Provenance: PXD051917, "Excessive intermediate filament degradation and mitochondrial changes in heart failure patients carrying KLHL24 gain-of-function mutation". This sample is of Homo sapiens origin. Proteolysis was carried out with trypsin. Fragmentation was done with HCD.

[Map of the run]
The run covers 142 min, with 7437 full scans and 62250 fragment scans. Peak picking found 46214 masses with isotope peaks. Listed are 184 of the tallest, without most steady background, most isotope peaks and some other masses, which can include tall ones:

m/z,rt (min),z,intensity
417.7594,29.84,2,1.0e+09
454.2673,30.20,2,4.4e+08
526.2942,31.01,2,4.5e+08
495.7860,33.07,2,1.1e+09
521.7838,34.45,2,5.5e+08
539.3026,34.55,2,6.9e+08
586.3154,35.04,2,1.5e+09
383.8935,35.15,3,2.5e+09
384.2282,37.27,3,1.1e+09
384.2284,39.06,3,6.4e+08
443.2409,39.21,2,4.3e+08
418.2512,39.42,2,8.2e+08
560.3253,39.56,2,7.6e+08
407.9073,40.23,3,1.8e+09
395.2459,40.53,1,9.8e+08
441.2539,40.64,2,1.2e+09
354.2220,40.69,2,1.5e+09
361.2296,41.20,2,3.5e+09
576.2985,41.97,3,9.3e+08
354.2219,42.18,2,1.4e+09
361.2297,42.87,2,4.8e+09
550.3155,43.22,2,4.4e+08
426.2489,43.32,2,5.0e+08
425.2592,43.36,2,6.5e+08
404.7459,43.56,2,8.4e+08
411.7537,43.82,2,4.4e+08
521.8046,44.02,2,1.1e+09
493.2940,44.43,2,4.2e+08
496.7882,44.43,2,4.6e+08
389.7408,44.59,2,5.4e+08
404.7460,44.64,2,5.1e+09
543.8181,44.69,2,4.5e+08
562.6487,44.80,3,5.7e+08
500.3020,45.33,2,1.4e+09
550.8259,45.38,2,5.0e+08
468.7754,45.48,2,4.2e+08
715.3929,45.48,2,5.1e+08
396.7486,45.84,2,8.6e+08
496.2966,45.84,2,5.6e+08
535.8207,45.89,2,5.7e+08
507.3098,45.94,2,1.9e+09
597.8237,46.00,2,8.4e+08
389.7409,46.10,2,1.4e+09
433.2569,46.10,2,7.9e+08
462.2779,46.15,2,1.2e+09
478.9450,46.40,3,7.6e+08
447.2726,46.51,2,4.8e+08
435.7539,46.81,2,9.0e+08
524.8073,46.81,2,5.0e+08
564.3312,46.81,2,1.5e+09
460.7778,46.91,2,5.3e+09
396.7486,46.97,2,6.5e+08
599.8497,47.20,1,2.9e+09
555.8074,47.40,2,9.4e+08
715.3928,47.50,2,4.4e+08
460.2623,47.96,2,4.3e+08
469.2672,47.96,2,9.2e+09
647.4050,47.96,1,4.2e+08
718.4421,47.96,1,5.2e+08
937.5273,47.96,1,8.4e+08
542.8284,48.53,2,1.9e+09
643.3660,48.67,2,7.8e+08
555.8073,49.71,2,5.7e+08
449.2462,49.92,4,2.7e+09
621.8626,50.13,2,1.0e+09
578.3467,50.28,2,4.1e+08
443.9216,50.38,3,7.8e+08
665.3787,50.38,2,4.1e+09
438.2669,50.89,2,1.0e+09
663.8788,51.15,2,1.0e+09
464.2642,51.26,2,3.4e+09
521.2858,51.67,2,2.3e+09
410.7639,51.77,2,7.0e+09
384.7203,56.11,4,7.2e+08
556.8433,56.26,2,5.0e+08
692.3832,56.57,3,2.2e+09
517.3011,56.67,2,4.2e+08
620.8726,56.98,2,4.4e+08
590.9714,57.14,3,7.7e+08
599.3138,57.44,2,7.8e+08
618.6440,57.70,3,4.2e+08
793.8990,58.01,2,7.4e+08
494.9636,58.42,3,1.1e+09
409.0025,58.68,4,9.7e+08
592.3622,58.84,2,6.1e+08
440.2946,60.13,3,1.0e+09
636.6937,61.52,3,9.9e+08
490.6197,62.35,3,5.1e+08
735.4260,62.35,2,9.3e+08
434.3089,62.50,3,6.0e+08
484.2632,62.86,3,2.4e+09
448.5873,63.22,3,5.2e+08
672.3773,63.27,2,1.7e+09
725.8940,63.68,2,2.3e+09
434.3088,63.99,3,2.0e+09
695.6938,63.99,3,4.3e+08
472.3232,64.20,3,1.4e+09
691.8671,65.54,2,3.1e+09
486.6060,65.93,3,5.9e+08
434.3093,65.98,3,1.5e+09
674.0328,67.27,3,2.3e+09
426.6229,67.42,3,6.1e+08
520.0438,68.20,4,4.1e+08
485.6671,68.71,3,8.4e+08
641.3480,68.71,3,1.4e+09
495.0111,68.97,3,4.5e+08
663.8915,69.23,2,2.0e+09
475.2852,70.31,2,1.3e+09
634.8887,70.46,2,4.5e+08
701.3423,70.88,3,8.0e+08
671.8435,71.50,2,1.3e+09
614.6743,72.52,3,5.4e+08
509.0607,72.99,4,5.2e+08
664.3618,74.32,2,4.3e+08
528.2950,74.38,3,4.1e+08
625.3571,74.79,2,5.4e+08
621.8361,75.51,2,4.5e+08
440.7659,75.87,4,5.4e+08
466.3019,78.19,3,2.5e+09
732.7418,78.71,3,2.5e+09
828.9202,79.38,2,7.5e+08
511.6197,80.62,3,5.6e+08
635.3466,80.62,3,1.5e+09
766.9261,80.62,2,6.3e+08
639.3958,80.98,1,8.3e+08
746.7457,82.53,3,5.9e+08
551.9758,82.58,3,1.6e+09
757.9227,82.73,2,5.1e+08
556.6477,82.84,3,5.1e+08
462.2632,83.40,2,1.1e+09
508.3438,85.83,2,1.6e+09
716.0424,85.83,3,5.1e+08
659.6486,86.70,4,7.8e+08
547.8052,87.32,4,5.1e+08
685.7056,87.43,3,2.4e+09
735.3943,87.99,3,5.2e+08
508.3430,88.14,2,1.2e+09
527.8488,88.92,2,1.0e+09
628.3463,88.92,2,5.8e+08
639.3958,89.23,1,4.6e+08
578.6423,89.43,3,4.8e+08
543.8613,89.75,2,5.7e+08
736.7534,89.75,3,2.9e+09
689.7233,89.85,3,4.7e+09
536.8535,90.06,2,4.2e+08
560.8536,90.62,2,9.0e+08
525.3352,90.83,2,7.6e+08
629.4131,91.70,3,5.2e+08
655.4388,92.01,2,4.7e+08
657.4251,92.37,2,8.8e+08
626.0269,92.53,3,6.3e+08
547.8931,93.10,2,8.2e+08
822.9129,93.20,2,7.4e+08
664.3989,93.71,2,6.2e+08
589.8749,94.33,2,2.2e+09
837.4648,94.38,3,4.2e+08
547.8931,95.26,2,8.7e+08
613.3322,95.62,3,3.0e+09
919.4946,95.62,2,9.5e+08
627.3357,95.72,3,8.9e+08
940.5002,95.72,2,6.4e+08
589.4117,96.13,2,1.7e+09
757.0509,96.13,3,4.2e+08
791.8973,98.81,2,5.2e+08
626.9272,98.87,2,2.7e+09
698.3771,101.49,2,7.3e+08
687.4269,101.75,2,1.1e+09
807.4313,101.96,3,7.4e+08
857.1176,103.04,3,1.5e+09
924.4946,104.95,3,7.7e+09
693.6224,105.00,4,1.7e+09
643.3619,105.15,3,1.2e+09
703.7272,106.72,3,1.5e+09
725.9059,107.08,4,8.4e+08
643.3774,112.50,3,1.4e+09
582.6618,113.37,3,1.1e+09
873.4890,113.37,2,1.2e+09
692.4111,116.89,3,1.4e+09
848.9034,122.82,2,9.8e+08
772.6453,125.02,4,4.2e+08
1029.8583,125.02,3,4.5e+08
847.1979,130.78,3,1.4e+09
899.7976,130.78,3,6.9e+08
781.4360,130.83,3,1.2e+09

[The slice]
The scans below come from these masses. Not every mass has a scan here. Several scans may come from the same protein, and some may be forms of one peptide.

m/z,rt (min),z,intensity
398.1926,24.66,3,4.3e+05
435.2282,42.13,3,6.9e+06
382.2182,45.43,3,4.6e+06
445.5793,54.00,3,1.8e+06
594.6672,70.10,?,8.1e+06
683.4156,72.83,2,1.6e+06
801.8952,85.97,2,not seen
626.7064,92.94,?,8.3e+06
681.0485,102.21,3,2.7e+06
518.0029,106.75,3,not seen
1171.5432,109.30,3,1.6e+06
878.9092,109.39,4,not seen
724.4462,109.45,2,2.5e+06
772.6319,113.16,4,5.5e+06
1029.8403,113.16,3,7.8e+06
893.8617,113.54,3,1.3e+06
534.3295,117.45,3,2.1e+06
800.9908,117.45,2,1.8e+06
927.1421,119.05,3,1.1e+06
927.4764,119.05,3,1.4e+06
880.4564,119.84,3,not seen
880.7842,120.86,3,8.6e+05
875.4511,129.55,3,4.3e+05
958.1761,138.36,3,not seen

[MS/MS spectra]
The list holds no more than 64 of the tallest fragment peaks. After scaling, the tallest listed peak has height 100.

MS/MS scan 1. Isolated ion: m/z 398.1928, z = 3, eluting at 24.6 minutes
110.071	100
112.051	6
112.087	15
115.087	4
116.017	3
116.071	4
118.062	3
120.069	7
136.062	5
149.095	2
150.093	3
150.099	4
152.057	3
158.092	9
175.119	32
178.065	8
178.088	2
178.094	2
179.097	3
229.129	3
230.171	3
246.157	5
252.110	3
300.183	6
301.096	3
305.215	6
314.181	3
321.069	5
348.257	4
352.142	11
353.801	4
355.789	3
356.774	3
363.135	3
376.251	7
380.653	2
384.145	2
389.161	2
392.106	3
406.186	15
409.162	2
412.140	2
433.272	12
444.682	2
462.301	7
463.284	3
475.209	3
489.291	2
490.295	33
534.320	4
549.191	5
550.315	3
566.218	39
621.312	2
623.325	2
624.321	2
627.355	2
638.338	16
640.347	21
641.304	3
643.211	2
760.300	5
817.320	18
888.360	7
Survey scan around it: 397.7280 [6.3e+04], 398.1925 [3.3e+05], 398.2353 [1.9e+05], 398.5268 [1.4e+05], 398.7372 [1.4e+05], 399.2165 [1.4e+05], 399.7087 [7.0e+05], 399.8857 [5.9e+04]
Plausible peptides:
- [TMTpro]-AGGHC[Carbamidomethyl]C[Carbamidomethyl]AR	near certain, 99%
Source protein: E3 ubiquitin-protein ligase PDZRN3 (PDZRN3, Q9UPQ7)
What each peak is: H immonium 110.071; R-NH3 immonium 112.087; y1-NH3+ 158.092; y1+ 175.119; y2-NH3+ 229.129; y2+ 246.157; int. GGH 252.110; intact tag 305.215; b4++ 314.181; int. C[Carbamidomethyl]C[Carbamidomethyl] 321.069; a1+ 348.257; y5++ 352.142; b1+ 376.251; y6++ 380.653; y3-NH3+ 389.161; int. C[Carbamidomethyl]C[Carbamidomethyl]A 392.106; y3+ 406.186; y7++ 409.162; int. GGHC[Carbamidomethyl] 412.140; b2+ 433.272; a3+ 462.301; b3+ 490.295; y4-NH3+ 549.191; y4+ 566.218; b4+ 627.355; y6+ 760.300; y7+ 817.320

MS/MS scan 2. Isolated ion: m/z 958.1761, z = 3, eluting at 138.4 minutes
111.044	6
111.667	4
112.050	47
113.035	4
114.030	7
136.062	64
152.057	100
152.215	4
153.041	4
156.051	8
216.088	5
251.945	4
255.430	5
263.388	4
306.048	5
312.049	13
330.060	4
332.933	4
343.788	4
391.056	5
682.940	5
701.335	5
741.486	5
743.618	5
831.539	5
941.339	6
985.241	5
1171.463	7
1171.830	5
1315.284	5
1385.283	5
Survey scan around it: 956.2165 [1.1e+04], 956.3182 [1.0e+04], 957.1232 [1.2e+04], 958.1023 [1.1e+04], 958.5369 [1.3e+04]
Plausible peptides: no peptide assigned

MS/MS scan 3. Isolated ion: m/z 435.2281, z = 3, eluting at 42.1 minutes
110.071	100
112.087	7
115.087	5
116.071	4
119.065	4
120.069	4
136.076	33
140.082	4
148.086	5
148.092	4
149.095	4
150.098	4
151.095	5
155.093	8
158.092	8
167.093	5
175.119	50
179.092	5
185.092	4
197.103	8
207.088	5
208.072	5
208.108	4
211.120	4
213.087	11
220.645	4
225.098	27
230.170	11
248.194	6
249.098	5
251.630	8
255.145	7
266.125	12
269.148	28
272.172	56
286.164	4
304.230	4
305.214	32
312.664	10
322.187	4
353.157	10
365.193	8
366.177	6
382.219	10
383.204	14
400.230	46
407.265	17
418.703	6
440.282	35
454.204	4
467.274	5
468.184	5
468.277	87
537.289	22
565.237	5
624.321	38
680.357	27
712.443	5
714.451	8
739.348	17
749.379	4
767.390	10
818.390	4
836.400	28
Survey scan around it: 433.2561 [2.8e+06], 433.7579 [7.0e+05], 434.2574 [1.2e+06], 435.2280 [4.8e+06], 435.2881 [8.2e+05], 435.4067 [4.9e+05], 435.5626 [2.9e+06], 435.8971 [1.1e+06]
Plausible peptides:
- [TMTpro]-YPDSHQPR	near certain, 99%
Source protein: HCLS1-associated protein X-1 (HAX1, O00165)
What each peak is: H immonium 110.071; R-NH3 immonium 112.087; Y immonium 136.076; y1-NH3+ 158.092; y1+ 175.119; int. PD-CO 185.092; int. SH-CO 197.103; int. SH-H2O 207.088; int. PD 213.087; int. SH 225.098; y2-NH3+ 255.145; int. HQ 266.125; y4++ 269.148; y2+ 272.172; intact tag 305.214; y5++ 312.664; int. SHQ 353.157; y3-H2O+ 382.219; y3-NH3+ 383.204; y3+ 400.230; y7++ 418.703; a1+ 440.282; int. DSHQ 468.184; b1+ 468.277; y4+ 537.289; int. PDSHQ 565.237; y5+ 624.321; b3+ 680.357; y6+ 739.348; b4-H2O+ 749.379; b4+ 767.390; y7-H2O+ 818.390; y7+ 836.400

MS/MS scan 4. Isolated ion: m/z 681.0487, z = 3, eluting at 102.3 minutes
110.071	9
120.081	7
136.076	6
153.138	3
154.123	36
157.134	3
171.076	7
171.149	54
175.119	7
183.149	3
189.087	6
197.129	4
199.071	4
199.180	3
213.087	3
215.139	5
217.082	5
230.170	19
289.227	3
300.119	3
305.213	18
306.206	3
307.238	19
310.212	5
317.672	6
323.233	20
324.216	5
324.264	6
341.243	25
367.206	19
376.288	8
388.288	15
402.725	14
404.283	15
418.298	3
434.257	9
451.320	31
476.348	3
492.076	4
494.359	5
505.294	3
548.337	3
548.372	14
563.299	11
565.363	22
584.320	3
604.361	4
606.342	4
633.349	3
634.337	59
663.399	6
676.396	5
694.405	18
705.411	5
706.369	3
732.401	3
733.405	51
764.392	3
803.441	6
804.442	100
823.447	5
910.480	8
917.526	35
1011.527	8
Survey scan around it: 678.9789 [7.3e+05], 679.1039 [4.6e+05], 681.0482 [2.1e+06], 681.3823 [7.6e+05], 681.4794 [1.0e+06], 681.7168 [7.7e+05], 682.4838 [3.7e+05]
Plausible peptides:
- [TMTpro]-EEAVALLTSEENK[TMTpro]	near certain, 99%
Source protein: E3 ubiquitin-protein ligase PDZRN3 (PDZRN3, Q9UPQ7)
What each peak is: int. TS-H2O 171.076; int. TS 189.087; int. LT-H2O 197.129; int. SE-H2O 199.071; int. LT 215.139; int. SE 217.082; intact tag 305.213; b1+ 434.257; y1+ 451.320; y2-NH3+ 548.337; b2+ 563.299; y2+ 565.363; a3+ 606.342; b3+ 634.337; y3-H2O+ 676.396; y3+ 694.405; a4+ 705.411; b4+ 733.405; b5+ 804.442; y4+ 823.447; y5+ 910.480; b6+ 917.526; y6+ 1011.527

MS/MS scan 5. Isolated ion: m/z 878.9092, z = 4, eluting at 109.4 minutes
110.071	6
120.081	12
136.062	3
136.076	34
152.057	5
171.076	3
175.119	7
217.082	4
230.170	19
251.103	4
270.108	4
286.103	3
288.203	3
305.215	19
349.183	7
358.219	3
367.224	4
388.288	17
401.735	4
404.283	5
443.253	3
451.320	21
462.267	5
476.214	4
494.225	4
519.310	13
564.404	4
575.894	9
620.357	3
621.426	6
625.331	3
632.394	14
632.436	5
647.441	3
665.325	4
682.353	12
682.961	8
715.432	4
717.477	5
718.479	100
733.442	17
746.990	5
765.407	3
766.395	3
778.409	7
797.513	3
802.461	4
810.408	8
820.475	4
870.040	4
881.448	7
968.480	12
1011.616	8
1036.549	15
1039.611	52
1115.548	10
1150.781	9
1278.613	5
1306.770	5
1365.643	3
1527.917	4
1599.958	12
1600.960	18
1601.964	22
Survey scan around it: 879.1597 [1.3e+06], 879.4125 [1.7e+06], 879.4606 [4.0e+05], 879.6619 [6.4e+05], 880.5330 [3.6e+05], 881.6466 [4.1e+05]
Plausible peptides:
- [TMTpro]-VDLTSTDYDTAADATESSSYFSAQGYLSSR	near certain, 99%
Source protein: Obscurin (OBSCN, Q5VST9)
What each peak is: F immonium 120.081; Y immonium 136.076; y1+ 175.119; intact tag 305.215; y3+ 349.183; b1+ 404.283; y4+ 462.267; b2+ 519.310; y5+ 625.331; b3+ 632.394; y6-NH3+ 665.325; y6+ 682.353; b4-H2O+ 715.432; b4+ 733.442; b5-H2O+ 802.461; y7+ 810.408; b5+ 820.475; y8+ 881.448; y9+ 968.480; b7+ 1036.549; y10+ 1115.548; y11+ 1278.613; y12+ 1365.643

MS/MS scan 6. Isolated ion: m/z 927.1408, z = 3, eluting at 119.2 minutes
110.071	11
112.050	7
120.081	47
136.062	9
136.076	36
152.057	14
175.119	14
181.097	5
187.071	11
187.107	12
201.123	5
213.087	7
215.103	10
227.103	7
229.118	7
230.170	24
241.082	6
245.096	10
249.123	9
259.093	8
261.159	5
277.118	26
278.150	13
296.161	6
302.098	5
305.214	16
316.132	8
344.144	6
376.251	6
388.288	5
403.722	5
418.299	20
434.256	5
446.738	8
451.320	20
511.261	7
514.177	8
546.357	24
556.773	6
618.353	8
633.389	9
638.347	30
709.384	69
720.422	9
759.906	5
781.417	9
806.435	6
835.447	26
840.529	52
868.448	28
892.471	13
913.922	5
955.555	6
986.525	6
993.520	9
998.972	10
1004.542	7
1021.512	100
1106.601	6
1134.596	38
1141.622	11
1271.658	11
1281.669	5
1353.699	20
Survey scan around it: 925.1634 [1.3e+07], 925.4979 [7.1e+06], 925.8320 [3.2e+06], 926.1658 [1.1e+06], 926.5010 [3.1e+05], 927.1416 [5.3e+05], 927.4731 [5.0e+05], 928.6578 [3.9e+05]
Plausible peptides:
- [TMTpro]-AFDAPPTYASTPDGEDPLLASIAR	very likely, 90%
Source protein: Leucine-rich repeat-containing protein 14B (LRRC14B, A6NHZ5)
What each peak is: F immonium 120.081; Y immonium 136.076; y1+ 175.119; int. PPT-H2O 278.150; int. PPT 296.161; int. DGE 302.098; intact tag 305.214; b1+ 376.251; int. PDGED 514.177; b3+ 638.347; b4+ 709.384; b5+ 806.435; y8+ 840.529; y9+ 955.555; b7-H2O+ 986.525; b7+ 1004.542; y11+ 1141.622; y13+ 1353.699

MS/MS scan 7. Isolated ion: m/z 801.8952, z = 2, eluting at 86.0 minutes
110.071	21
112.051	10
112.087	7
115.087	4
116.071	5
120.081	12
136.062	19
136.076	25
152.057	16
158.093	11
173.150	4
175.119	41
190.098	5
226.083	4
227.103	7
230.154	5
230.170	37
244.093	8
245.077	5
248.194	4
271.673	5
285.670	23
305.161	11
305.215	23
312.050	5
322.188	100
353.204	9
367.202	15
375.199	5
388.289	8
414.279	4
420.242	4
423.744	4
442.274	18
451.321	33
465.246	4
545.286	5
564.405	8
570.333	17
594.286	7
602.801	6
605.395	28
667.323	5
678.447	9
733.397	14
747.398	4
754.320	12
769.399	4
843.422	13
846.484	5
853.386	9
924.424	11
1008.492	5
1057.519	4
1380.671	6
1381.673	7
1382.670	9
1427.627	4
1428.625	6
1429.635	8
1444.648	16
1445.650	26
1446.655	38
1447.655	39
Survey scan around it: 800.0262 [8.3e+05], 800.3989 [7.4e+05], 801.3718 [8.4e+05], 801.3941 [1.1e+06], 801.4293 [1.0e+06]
Plausible peptides:
- [TMTpro]-C[Carbamidomethyl]EC[Carbamidomethyl]VALQDFR at M+1	near certain, 99%
Source protein: Actin-histidine N-methyltransferase (SETD3, Q86TU7)
What each peak is: R-NH3 immonium 112.087; F immonium 120.081; y1-NH3+ 158.093; y1+ 175.119; y2-NH3+ 305.161; intact tag 305.215; y2+ 322.188; y6++ 375.199; b1+ 465.246; b2+ 594.286; b3+ 754.320; b4+ 853.386; b5+ 924.424; y8+ 1008.492

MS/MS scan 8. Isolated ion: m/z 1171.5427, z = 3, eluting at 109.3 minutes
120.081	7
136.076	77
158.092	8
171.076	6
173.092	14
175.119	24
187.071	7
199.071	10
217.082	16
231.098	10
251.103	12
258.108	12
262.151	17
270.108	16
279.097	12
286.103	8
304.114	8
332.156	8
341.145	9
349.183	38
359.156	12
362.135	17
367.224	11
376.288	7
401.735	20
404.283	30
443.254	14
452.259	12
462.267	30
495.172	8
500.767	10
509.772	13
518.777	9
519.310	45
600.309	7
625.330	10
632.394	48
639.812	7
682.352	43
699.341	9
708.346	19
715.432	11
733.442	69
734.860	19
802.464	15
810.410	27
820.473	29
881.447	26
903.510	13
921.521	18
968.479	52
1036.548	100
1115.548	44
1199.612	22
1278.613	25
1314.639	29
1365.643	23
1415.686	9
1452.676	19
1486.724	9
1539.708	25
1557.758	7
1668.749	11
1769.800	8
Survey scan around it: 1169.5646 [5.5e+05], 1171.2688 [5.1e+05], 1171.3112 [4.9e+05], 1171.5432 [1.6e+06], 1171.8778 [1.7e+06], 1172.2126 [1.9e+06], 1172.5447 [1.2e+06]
Same neutral mass as scan 5, in a different charge state and at about the same time. Recurring here: scan 5's y5+, y6+, y7+, y8+, y9+, y10+, y11+ and y12+.
Plausible peptides:
- [TMTpro]-VDLTSTDYDTAADATESSSYFSAQGYLSSR	near certain, 99%
Source protein: Obscurin (OBSCN, Q5VST9)
What each peak is: F immonium 120.081; Y immonium 136.076; y1-NH3+ 158.092; int. TA 173.092; y1+ 175.119; int. AD 187.071; int. TD-H2O 199.071; int. TD 217.082; int. TE 231.098; int. SY 251.103; int. AAD 258.108; y2+ 262.151; int. DY 279.097; int. STD-H2O 286.103; int. STD 304.114; y3-NH3+ 332.156; y3+ 349.183; int. DTAA 359.156; a1+ 376.288; b1+ 404.283; y4+ 462.267; int. TDYD 495.172; b2+ 519.310; y5+ 625.330; b3+ 632.394; y11++ 639.812; y6+ 682.352; b4-H2O+ 715.432; b4+ 733.442; b5-H2O+ 802.464; y7+ 810.410; b5+ 820.473; y8+ 881.447; b6-H2O+ 903.510; b6+ 921.521; y9+ 968.479; b7+ 1036.548; y10+ 1115.548; b8+ 1199.612; y11+ 1278.613; b9+ 1314.639; y12+ 1365.643; b10+ 1415.686; y13+ 1452.676; b11+ 1486.724; y14+ 1539.708; b12+ 1557.758; y15+ 1668.749; y16+ 1769.800

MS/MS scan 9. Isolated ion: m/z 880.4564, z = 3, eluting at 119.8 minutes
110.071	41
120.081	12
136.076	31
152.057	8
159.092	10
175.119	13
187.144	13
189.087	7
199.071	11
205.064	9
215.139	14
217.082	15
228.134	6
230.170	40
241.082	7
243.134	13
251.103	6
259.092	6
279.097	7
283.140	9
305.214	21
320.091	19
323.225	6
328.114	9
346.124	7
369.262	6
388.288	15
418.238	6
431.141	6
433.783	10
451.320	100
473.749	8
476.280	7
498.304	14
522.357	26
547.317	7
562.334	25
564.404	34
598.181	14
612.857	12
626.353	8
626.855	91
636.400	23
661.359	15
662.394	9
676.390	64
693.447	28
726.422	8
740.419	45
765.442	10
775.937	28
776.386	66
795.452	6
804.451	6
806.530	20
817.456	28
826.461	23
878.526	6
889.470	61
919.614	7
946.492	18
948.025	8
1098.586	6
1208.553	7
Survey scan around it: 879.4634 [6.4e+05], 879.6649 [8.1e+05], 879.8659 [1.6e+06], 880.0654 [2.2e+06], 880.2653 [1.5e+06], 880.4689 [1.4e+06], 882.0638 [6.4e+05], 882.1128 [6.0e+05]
Plausible peptides:
- [TMTpro]-GNANDIGM[Oxidation]DYDYALLELK[TMTpro]	near certain, 99%
Source protein: Serine protease 23 (PRSS23, O95084)
What each peak is: Y immonium 136.076; intact tag 305.214; int. GM[Oxidation]D 320.091; y1+ 451.320; b2+ 476.280; b3+ 547.317; y2+ 564.404; b4+ 661.359; y3+ 693.447; b5+ 776.386; y4+ 806.530; b6+ 889.470; y5+ 919.614; b7+ 946.492; b9+ 1208.553

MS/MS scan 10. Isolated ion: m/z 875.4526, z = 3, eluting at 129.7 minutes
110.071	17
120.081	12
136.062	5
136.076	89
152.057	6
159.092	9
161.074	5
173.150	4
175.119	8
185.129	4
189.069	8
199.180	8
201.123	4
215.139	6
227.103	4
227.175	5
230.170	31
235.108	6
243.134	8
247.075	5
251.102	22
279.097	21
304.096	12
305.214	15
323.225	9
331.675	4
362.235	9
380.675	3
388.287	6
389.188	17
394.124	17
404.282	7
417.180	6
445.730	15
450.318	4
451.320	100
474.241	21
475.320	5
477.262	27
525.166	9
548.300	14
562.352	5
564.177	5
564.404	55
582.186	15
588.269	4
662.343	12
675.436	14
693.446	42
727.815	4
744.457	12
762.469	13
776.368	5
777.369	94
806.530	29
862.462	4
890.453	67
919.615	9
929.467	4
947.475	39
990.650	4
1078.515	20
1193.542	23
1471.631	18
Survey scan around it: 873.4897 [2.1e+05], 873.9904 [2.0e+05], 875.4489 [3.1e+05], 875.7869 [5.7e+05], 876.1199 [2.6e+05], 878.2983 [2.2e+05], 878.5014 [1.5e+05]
Compared with scan 9, this peptide measures about 15.01 Da lighter. Recurring here: scan 9's y1+, y2+, y3+, y4+ and y5+. Shifted by that mass: that scan's b9+ to 1193.542.
Plausible peptides:
- [TMTpro]-GN[Deamidated]ANDIGMDYDYALLELK[TMTpro]	near certain, 99%
Source protein: Serine protease 23 (PRSS23, O95084)
What each peak is: Y immonium 136.076; int. GM-CO 161.074; int. AL 185.129; int. GM 189.069; int. LL-CO 199.180; int. LE-CO 215.139; int. LL 227.175; int. YA 235.108; int. LE 243.134; int. MD 247.075; int. DY-CO 251.102; int. DY 279.097; int. GMD 304.096; intact tag 305.214; b1+ 362.235; int. DYD 394.124; int. DIGM 417.180; y1+ 451.320; b2+ 477.262; int. MDYD 525.166; b3+ 548.300; y2+ 564.404; b4+ 662.343; y3-H2O+ 675.436; y3+ 693.446; b5+ 777.369; y4+ 806.530; a6+ 862.462; b6+ 890.453; y5+ 919.615; b7-H2O+ 929.467; b7+ 947.475; y6+ 990.650; b8+ 1078.515; b9+ 1193.542; b11+ 1471.631

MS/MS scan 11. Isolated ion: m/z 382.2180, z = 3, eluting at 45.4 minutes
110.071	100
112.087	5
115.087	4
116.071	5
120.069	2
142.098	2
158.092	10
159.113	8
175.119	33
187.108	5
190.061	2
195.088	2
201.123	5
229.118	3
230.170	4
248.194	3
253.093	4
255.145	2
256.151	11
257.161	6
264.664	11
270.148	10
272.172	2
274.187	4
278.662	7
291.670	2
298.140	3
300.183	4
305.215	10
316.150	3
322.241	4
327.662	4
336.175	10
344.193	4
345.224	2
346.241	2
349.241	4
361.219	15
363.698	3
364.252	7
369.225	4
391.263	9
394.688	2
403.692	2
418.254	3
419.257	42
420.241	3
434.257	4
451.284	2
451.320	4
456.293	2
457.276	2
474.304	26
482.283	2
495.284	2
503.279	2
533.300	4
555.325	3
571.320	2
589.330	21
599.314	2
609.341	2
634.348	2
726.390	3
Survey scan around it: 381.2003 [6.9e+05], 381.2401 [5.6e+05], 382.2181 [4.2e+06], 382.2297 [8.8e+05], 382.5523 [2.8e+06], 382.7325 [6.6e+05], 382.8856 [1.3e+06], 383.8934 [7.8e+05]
Plausible peptides:
- [TMTpro]-NHDLSVR	near certain, 99%
Source protein: Actin-histidine N-methyltransferase (SETD3, Q86TU7)
What each peak is: H immonium 110.071; R-NH3 immonium 112.087; y1-NH3+ 158.092; int. SV-CO 159.113; y1+ 175.119; int. SV 187.108; int. LS 201.123; int. DL 229.118; int. HD 253.093; y2-NH3+ 257.161; b2-NH3++ 270.148; y2+ 274.187; b2++ 278.662; int. DLS-H2O 298.140; intact tag 305.215; int. DLS 316.150; b3-NH3++ 327.662; b3++ 336.175; y3-NH3+ 344.193; y3+ 361.219; y6++ 363.698; a1+ 391.263; b1+ 419.257; y4-H2O+ 456.293; y4-NH3+ 457.276; y4+ 474.304; y5-H2O+ 571.320; y5+ 589.330; y6+ 726.390

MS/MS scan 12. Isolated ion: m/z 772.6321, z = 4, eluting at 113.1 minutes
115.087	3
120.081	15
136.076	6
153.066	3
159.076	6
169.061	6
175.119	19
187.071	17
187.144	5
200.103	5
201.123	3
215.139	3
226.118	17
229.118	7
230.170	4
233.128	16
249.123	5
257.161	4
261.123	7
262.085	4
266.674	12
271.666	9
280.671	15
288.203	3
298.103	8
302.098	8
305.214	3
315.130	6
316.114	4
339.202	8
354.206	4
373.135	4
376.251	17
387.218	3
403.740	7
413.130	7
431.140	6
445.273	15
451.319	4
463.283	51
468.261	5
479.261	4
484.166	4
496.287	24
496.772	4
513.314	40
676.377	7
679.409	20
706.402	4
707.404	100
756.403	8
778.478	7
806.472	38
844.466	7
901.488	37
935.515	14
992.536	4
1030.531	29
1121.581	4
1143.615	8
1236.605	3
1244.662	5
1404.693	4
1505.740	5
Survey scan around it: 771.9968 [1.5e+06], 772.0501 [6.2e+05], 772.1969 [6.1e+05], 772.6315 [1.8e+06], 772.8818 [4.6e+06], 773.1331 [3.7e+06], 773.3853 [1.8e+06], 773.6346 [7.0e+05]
Plausible peptides:
- [TMTpro]-ASPFVEGEDAQFTC[Carbamidomethyl]TIEGAPYPQIR	near certain, 99%
Source protein: Obscurin (OBSCN, Q5VST9)
What each peak is: F immonium 120.081; Y immonium 136.076; int. EG-CO 159.076; int. EG-H2O 169.061; y1+ 175.119; int. EG 187.071; int. TI-CO 187.144; int. AQ 200.103; int. VE-CO 201.123; int. TI 215.139; int. PQ 226.118; int. VE 229.118; int. PY-CO 233.128; int. FT 249.123; y4++ 257.161; int. PY 261.123; int. TC[Carbamidomethyl] 262.085; y2+ 288.203; int. EGE-H2O 298.103; int. GED 302.098; intact tag 305.214; int. DAQ 315.130; int. EGE 316.114; int. PQI 339.202; int. GEDA 373.135; b1+ 376.251; y6++ 387.218; int. EGED 431.140; b2-H2O+ 445.273; b2+ 463.283; y4-NH3+ 496.287; y4+ 513.314; y5+ 676.377; a4+ 679.409; b4+ 707.404; y6-NH3+ 756.403; a5+ 778.478; b5+ 806.472; y7+ 844.466; y8+ 901.488; b6+ 935.515; b7+ 992.536; y9+ 1030.531; b8+ 1121.581; y10+ 1143.615; b9+ 1236.605; y11+ 1244.662; y12+ 1404.693; y13+ 1505.740

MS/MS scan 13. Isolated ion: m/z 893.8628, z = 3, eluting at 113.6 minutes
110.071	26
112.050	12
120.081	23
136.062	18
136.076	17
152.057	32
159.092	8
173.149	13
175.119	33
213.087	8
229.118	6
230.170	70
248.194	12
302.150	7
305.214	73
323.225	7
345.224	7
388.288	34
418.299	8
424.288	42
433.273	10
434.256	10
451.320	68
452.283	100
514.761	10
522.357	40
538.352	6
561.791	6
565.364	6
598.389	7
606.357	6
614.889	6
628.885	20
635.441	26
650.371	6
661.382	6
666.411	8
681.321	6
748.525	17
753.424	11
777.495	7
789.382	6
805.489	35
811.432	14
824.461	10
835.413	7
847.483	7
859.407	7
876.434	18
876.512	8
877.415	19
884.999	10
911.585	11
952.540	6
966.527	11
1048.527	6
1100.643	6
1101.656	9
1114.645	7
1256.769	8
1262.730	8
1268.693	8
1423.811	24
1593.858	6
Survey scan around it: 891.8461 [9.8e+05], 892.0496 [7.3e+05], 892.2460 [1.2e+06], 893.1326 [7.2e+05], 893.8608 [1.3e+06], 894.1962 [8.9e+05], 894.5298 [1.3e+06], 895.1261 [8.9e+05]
Plausible peptides:
- [TMTpro]-FPGFAK[TMTpro]PGTEQYLLAK[TMTpro]	near certain, 99%
Source protein: Sorting nexin-9 (SNX9, Q9Y5X1)
What each peak is: F immonium 120.081; Y immonium 136.076; int. PGF 302.150; intact tag 305.214; a1+ 424.288; y1+ 451.320; b1+ 452.283; y2+ 522.357; b3+ 606.357; b6++ 628.885; y3+ 635.441; y4+ 748.525; b4+ 753.424; int. PGFAK[TMTpro] 805.489; b5+ 824.461; b11++ 884.999; y5+ 911.585; b12++ 966.527; y15++ 1114.645; b6+ 1256.769; y10+ 1423.811

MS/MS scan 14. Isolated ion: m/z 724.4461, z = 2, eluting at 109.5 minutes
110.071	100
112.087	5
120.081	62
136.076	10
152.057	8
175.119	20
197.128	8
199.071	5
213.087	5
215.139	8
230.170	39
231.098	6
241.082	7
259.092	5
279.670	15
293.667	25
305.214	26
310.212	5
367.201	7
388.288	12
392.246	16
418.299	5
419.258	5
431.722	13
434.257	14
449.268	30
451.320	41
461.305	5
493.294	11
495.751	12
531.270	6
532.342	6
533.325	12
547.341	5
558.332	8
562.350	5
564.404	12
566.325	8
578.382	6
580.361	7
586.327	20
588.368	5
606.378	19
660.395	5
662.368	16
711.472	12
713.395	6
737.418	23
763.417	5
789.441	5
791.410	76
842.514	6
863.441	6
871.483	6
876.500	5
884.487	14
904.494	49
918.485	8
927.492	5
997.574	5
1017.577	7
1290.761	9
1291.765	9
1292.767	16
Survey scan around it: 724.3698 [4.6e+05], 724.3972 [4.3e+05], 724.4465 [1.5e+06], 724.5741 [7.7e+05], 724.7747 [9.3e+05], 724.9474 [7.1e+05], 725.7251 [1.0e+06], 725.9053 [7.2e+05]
Plausible peptides:
- [TMTpro]-STLMFLK[TMTpro]	near certain, 99%
Source protein: Protein N-terminal asparagine amidohydrolase (NTAN1, Q96AB6)
What each peak is: F immonium 120.081; intact tag 305.214; b1+ 392.246; y1+ 451.320; b2+ 493.294; y2+ 564.404; a3+ 578.382; b3-H2O+ 588.368; b3+ 606.378; y3+ 711.472; b4+ 737.418; y4+ 842.514; b5+ 884.487; b6+ 997.574

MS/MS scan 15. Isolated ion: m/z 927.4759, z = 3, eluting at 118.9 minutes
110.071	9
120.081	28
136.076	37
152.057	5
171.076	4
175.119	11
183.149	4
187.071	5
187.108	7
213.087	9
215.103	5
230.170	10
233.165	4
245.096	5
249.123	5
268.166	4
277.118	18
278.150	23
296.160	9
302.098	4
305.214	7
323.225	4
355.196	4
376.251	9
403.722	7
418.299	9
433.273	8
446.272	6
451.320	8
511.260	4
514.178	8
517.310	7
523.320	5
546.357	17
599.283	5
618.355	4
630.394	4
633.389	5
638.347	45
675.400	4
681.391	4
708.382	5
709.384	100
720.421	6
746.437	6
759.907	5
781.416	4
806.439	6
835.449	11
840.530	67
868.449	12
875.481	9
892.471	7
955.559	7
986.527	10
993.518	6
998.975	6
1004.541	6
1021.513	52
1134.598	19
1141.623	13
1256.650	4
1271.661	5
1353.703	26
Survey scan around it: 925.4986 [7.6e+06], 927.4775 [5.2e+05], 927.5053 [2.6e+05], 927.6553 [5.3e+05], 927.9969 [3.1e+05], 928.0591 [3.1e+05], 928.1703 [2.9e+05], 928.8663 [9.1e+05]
Plausible peptides:
- [TMTpro]-AFDAPPTYASTPDGEDPLLASIAR at M+1	near certain, 99%
Source protein: Leucine-rich repeat-containing protein 14B (LRRC14B, A6NHZ5)
What each peak is: F immonium 120.081; Y immonium 136.076; y1+ 175.119; int. DA 187.071; int. PD 213.087; int. PPT-H2O 278.150; int. PPT 296.160; int. DGE 302.098; intact tag 305.214; b1+ 376.251; y4+ 446.272; int. PDGED 514.178; y5+ 517.310; b2+ 523.320; y6+ 630.394; b3+ 638.347; a4+ 681.391; b4+ 709.384; b5+ 806.439; y8+ 840.530; y9+ 955.559; b7-H2O+ 986.527; b7+ 1004.541; y11+ 1141.623; y12+ 1256.650; y13+ 1353.703

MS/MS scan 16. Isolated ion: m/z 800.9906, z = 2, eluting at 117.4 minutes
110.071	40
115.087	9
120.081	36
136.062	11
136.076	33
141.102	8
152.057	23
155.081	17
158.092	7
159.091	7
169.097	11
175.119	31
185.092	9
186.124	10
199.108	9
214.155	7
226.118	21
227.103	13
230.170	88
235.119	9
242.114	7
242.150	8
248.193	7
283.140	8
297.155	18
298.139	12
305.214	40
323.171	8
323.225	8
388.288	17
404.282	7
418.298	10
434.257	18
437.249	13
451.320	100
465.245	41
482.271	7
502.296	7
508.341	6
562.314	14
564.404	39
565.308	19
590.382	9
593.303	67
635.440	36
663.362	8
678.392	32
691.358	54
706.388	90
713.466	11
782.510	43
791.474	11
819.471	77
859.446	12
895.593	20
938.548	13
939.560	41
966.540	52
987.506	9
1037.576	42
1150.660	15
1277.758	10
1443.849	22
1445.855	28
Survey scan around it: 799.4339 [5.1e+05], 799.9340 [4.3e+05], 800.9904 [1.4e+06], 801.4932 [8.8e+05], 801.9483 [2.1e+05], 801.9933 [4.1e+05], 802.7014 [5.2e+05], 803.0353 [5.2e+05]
Plausible peptides:
- [TMTpro]-C[Carbamidomethyl]QLLFALK[TMTpro]	near certain, 99%
Source protein: Tudor-interacting repair regulator protein (NUDT16L1, Q9BRJ7)
What each peak is: F immonium 120.081; int. QL-CO 214.155; int. QL 242.150; intact tag 305.214; a1+ 437.249; y1+ 451.320; b1+ 465.245; y2+ 564.404; a2+ 565.308; b2+ 593.303; y3+ 635.440; a3+ 678.392; b3+ 706.388; y4+ 782.510; a4+ 791.474; b4+ 819.471; y5+ 895.593; a5+ 938.548; b5+ 966.540; b6+ 1037.576; b7+ 1150.660

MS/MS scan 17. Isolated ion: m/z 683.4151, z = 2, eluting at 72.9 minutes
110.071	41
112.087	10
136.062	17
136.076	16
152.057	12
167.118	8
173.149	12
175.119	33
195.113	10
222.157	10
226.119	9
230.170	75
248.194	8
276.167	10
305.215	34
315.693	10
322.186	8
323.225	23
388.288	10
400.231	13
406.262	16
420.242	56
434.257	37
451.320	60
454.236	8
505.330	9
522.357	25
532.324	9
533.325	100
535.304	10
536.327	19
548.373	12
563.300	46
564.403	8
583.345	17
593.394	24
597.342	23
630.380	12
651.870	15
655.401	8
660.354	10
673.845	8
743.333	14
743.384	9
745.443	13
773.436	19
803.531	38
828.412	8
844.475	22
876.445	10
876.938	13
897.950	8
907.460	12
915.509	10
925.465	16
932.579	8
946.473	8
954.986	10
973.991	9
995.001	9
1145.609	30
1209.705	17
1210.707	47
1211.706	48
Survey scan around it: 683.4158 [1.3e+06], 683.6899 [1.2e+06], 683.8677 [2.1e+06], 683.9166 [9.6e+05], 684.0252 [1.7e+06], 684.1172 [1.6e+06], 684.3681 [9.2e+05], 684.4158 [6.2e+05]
Plausible peptides:
- [TMTpro]-EEPLAAK[TMTpro]	near certain, 99%
Source protein: Obscurin (OBSCN, Q5VST9)
What each peak is: intact tag 305.215; a1+ 406.262; b1+ 434.257; y1+ 451.320; y2-NH3+ 505.330; y2+ 522.357; a2+ 535.304; b2+ 563.300; y3+ 593.394; b3+ 660.354; a4+ 745.443; b4+ 773.436; y5+ 803.531; b5+ 844.475; b6+ 915.509; y6+ 932.579

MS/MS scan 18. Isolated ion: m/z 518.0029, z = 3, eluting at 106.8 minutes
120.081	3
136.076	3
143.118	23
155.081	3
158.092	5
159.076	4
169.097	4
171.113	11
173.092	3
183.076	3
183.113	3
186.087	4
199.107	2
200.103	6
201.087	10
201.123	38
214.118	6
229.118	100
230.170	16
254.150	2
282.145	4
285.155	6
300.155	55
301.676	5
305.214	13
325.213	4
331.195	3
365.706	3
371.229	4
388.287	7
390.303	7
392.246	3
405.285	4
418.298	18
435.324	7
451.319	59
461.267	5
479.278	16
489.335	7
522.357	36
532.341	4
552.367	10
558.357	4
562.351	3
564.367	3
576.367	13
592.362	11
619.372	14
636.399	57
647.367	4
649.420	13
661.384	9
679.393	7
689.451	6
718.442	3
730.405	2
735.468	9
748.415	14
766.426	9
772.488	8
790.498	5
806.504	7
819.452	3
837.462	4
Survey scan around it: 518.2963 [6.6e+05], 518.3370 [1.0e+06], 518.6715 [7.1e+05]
Plausible peptides:
- [TMTpro]-LASLTLPTK[TMTpro]	near certain, 99%
Source protein: Leucine-rich repeat-containing protein 14B (LRRC14B, A6NHZ5)
What each peak is: intact tag 305.214; y3++ 325.213; a1+ 390.303; b1+ 418.298; y1+ 451.319; b2+ 489.335; y7++ 532.341; y2+ 552.367; b3-H2O+ 558.357; b3+ 576.367; y3+ 649.420; b4+ 689.451; b5-H2O+ 772.488; b5+ 790.498

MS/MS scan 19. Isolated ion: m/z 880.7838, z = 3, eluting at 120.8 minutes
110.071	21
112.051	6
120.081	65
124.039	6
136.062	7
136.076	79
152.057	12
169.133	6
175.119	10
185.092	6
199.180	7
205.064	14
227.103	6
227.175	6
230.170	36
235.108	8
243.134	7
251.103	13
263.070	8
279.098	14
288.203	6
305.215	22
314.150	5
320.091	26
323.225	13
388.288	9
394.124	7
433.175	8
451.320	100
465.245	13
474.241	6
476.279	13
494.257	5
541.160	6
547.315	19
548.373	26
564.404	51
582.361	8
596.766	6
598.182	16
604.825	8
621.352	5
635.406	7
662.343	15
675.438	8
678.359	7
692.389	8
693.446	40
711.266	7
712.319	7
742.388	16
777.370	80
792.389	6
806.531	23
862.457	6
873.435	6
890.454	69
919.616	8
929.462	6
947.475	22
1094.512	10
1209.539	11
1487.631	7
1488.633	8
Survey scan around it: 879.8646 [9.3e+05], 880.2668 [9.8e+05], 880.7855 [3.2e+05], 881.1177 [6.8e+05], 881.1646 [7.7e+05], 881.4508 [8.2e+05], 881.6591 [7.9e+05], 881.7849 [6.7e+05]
Against scan 9, the neutral mass is about 0.98 Da heavier. Shared peaks include that scan's b2+, b3+, y1+, y2+, y3+, y4+ and y5+. Shifted by that mass: scan 9's b4+ to 662.343, b5+ to 777.370, b6+ to 890.454, b7+ to 947.475, b9+ to 1209.539.
Plausible peptides:
- [TMTpro]-GNAN[Deamidated]DIGM[Oxidation]DYDYALLELK[TMTpro]	near certain, 99%
Source protein: Serine protease 23 (PRSS23, O95084)
What each peak is: Y immonium 136.076; int. LL-CO 199.180; int. GM[Oxidation] 205.064; int. LL 227.175; int. YA 235.108; int. LE 243.134; int. DY-CO 251.103; int. M[Oxidation]D 263.070; int. DY 279.098; intact tag 305.215; int. GM[Oxidation]D 320.091; int. DYD 394.124; int. DIGM[Oxidation] 433.175; y1+ 451.320; b2+ 476.279; int. M[Oxidation]DYD 541.160; b3+ 547.315; y2+ 564.404; b4+ 662.343; y3-H2O+ 675.438; y3+ 693.446; b5+ 777.370; y4+ 806.531; a6+ 862.457; b6-NH3+ 873.435; b6+ 890.454; y5+ 919.616; b7-H2O+ 929.462; b7+ 947.475; b8+ 1094.512; b9+ 1209.539; b11+ 1487.631; b11+ M+1 1488.633

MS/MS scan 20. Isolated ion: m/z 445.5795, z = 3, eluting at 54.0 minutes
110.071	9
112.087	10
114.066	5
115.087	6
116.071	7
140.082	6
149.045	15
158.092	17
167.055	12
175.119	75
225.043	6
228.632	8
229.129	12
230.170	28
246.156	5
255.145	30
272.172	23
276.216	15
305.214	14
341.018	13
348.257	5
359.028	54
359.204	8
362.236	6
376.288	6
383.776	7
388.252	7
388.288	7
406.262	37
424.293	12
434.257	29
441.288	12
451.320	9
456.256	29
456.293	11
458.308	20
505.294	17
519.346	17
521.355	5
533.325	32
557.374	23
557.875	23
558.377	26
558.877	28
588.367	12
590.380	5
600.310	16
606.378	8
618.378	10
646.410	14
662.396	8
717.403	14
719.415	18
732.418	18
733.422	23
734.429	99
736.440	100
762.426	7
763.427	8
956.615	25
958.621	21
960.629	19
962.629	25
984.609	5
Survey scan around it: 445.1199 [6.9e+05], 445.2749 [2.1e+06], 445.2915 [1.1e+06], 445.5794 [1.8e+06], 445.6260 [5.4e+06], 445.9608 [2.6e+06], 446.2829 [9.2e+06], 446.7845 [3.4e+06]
Plausible peptides:
- [TMTpro]-TISEGSPSPR	near certain, 99%
Source protein: Arylsulfatase B (ARSB, P15848)
What each peak is: R-NH3 immonium 112.087; y1-NH3+ 158.092; y1+ 175.119; y4++ 228.632; y2-NH3+ 255.145; y2+ 272.172; intact tag 305.214; y3+ 359.204; b1+ 406.262; y4+ 456.256; b2+ 519.346; b3-H2O+ 588.367; y6+ 600.310; b3+ 606.378; b4-H2O+ 717.403

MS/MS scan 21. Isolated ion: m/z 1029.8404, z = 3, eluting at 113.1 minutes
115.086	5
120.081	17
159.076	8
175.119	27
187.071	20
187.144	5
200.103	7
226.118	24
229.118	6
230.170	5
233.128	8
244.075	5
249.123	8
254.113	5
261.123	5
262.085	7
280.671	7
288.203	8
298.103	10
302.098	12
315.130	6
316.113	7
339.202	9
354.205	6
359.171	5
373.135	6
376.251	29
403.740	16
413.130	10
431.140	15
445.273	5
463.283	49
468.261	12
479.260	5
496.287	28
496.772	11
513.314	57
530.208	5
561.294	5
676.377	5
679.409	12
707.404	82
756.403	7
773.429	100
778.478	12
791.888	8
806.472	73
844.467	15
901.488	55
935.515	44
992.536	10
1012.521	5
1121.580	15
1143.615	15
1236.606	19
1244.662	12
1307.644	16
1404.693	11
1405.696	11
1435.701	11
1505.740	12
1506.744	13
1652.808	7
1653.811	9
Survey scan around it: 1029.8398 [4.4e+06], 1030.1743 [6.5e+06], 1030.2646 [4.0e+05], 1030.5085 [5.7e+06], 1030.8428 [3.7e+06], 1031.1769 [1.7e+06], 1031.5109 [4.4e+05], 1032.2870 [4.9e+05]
Same neutral mass as scan 12, in a different charge state and at about the same time. Recurring here: scan 12's y4+, y5+, y7+, y8+, y10+, y11+, y12+ and y13+.
Plausible peptides:
- [TMTpro]-ASPFVEGEDAQFTC[Carbamidomethyl]TIEGAPYPQIR	near certain, 99%
Source protein: Obscurin (OBSCN, Q5VST9)
What each peak is: F immonium 120.081; int. EG-CO 159.076; y1+ 175.119; int. EG 187.071; int. AQ 200.103; int. PQ 226.118; int. VE 229.118; int. PY-CO 233.128; int. TC[Carbamidomethyl]-H2O 244.075; int. FT 249.123; int. PY 261.123; int. TC[Carbamidomethyl] 262.085; y2+ 288.203; int. EGE-H2O 298.103; int. GED 302.098; int. DAQ 315.130; int. EGE 316.113; int. PQI 339.202; int. GEDA 373.135; b1+ 376.251; int. EGED 431.140; b2-H2O+ 445.273; b2+ 463.283; y4-NH3+ 496.287; y4+ 513.314; y5+ 676.377; a4+ 679.409; b4+ 707.404; y6-NH3+ 756.403; y6+ 773.429; a5+ 778.478; b5+ 806.472; y7+ 844.467; y8+ 901.488; b6+ 935.515; b7+ 992.536; y9-H2O+ 1012.521; b8+ 1121.580; y10+ 1143.615; b9+ 1236.606; y11+ 1244.662; b10+ 1307.644; y12+ 1404.693; y12+ M+1 1405.696; b11+ 1435.701; y13+ 1505.740; y13+ M+1 1506.744; y14+ 1652.808; y14+ M+1 1653.811

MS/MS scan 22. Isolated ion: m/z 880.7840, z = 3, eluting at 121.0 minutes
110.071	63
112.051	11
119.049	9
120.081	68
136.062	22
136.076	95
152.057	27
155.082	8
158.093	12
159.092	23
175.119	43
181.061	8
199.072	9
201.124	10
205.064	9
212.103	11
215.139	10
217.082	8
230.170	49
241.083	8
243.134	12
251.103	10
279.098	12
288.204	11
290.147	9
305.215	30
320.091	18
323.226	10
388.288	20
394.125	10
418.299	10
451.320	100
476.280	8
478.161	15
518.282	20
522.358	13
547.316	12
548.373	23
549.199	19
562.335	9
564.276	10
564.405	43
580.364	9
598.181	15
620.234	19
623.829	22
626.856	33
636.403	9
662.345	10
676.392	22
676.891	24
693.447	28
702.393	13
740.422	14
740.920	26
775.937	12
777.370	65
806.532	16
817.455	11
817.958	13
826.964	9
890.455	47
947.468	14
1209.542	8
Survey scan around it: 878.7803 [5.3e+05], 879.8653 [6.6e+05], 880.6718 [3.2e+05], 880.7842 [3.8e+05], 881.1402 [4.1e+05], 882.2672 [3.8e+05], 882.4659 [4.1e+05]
Same precursor as scan 19 and at about the same time. The peaks in common include that scan's b5+, b6+, b7+, b9+, y1+, y2+, y3+ and y4+.
Plausible peptides:
- [TMTpro]-GNAN[Deamidated]DIGM[Oxidation]DYDYALLELK[TMTpro]	near certain, 99%
Source protein: Serine protease 23 (PRSS23, O95084)
What each peak is: Y immonium 136.076; intact tag 305.215; int. GM[Oxidation]D 320.091; int. DYD 394.125; y1+ 451.320; b2+ 476.280; b3+ 547.316; y2+ 564.405; b4+ 662.345; y3+ 693.447; b5+ 777.370; y4+ 806.532; b6+ 890.455; b7+ 947.468; b9+ 1209.542

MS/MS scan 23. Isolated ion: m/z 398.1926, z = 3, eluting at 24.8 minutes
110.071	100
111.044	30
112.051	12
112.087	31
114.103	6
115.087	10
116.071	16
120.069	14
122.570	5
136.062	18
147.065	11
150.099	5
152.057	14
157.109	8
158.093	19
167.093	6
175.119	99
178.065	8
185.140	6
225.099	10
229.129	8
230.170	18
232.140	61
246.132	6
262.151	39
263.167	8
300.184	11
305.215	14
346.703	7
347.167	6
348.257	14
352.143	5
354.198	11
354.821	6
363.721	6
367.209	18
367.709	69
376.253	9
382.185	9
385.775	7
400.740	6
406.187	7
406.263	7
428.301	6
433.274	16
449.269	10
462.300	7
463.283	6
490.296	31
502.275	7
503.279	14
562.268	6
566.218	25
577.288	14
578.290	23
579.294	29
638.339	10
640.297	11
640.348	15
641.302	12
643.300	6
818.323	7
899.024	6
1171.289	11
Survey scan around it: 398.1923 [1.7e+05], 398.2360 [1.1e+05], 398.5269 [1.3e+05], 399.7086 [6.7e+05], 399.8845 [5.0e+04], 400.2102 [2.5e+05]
Same precursor as scan 1 and at about the same time. Shared peaks include that scan's b1+, b2+, b3+, y1+, y3+, y4+ and y5++.
Plausible peptides:
- [TMTpro]-AGGHC[Carbamidomethyl]C[Carbamidomethyl]AR	near certain, 99%
Source protein: E3 ubiquitin-protein ligase PDZRN3 (PDZRN3, Q9UPQ7)
What each peak is: H immonium 110.071; R-NH3 immonium 112.087; y1-H2O+ 157.109; y1-NH3+ 158.093; y1+ 175.119; y2-NH3+ 229.129; intact tag 305.215; a1+ 348.257; y5++ 352.143; b1+ 376.253; y3+ 406.187; b2+ 433.274; a3+ 462.300; b3+ 490.296; y4+ 566.218

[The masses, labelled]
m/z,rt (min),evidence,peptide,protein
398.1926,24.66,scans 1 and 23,[TMTpro]-AGGHC[Carbamidomethyl]C[Carbamidomethyl]AR,PDZRN3
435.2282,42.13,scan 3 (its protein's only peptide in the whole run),[TMTpro]-YPDSHQPR,HAX1 (rests on one peptide)
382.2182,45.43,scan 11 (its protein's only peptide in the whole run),[TMTpro]-NHDLSVR,SETD3 (rests on one peptide)
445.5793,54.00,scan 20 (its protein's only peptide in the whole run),[TMTpro]-TISEGSPSPR,ARSB (rests on one peptide)
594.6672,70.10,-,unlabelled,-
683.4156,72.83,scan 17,[TMTpro]-EEPLAAK[TMTpro],OBSCN
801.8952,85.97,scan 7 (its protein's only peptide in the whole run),[TMTpro]-C[Carbamidomethyl]EC[Carbamidomethyl]VALQDFR at M+1,SETD3 (rests on one peptide)
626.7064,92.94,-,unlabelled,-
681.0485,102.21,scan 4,[TMTpro]-EEAVALLTSEENK[TMTpro],PDZRN3
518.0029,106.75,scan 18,[TMTpro]-LASLTLPTK[TMTpro],LRRC14B
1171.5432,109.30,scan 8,[TMTpro]-VDLTSTDYDTAADATESSSYFSAQGYLSSR,OBSCN
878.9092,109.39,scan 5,[TMTpro]-VDLTSTDYDTAADATESSSYFSAQGYLSSR,OBSCN
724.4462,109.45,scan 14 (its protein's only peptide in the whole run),[TMTpro]-STLMFLK[TMTpro],NTAN1 (rests on one peptide)
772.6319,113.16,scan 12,[TMTpro]-ASPFVEGEDAQFTC[Carbamidomethyl]TIEGAPYPQIR,OBSCN
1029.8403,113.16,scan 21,[TMTpro]-ASPFVEGEDAQFTC[Carbamidomethyl]TIEGAPYPQIR,OBSCN
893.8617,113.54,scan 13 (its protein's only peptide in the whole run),[TMTpro]-FPGFAK[TMTpro]PGTEQYLLAK[TMTpro],SNX9 (rests on one peptide)
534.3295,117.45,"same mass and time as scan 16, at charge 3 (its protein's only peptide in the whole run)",[TMTpro]-C[Carbamidomethyl]QLLFALK[TMTpro],NUDT16L1 (rests on one peptide)
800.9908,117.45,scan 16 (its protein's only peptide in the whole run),[TMTpro]-C[Carbamidomethyl]QLLFALK[TMTpro],NUDT16L1 (rests on one peptide)
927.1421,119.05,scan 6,[TMTpro]-AFDAPPTYASTPDGEDPLLASIAR,LRRC14B
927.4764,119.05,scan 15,[TMTpro]-AFDAPPTYASTPDGEDPLLASIAR at M+1,LRRC14B
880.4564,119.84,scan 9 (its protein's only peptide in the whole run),[TMTpro]-GNANDIGM[Oxidation]DYDYALLELK[TMTpro],PRSS23 (rests on one peptide)
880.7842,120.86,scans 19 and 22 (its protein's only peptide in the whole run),[TMTpro]-GNAN[Deamidated]DIGM[Oxidation]DYDYALLELK[TMTpro],PRSS23 (rests on one peptide)
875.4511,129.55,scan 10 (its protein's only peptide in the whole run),[TMTpro]-GN[Deamidated]ANDIGMDYDYALLELK[TMTpro],PRSS23 (rests on one peptide)
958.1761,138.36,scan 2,unlabelled,-

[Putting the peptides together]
- Scans 1, 4 and 23: 2 peptides of E3 ubiquitin-protein ligase PDZRN3 (PDZRN3, Q9UPQ7). These scans cover residues 157-164 and 482-494 of its 1066 residues.
- Scans 5, 8, 12, 17 and 21: 3 peptides of Obscurin (OBSCN, Q5VST9). These scans cover residues 5216-5245, 5513-5519 and 6116-6140 of its 7968 residues.
- Scans 6, 15 and 18: 2 peptides of Leucine-rich repeat-containing protein 14B (LRRC14B, A6NHZ5). These scans cover residues 241-273 of its 514 residues.
- Scans 7 and 11: 2 peptides of Actin-histidine N-methyltransferase (SETD3, Q86TU7). These scans cover residues 295-304 and 454-460 of its 594 residues.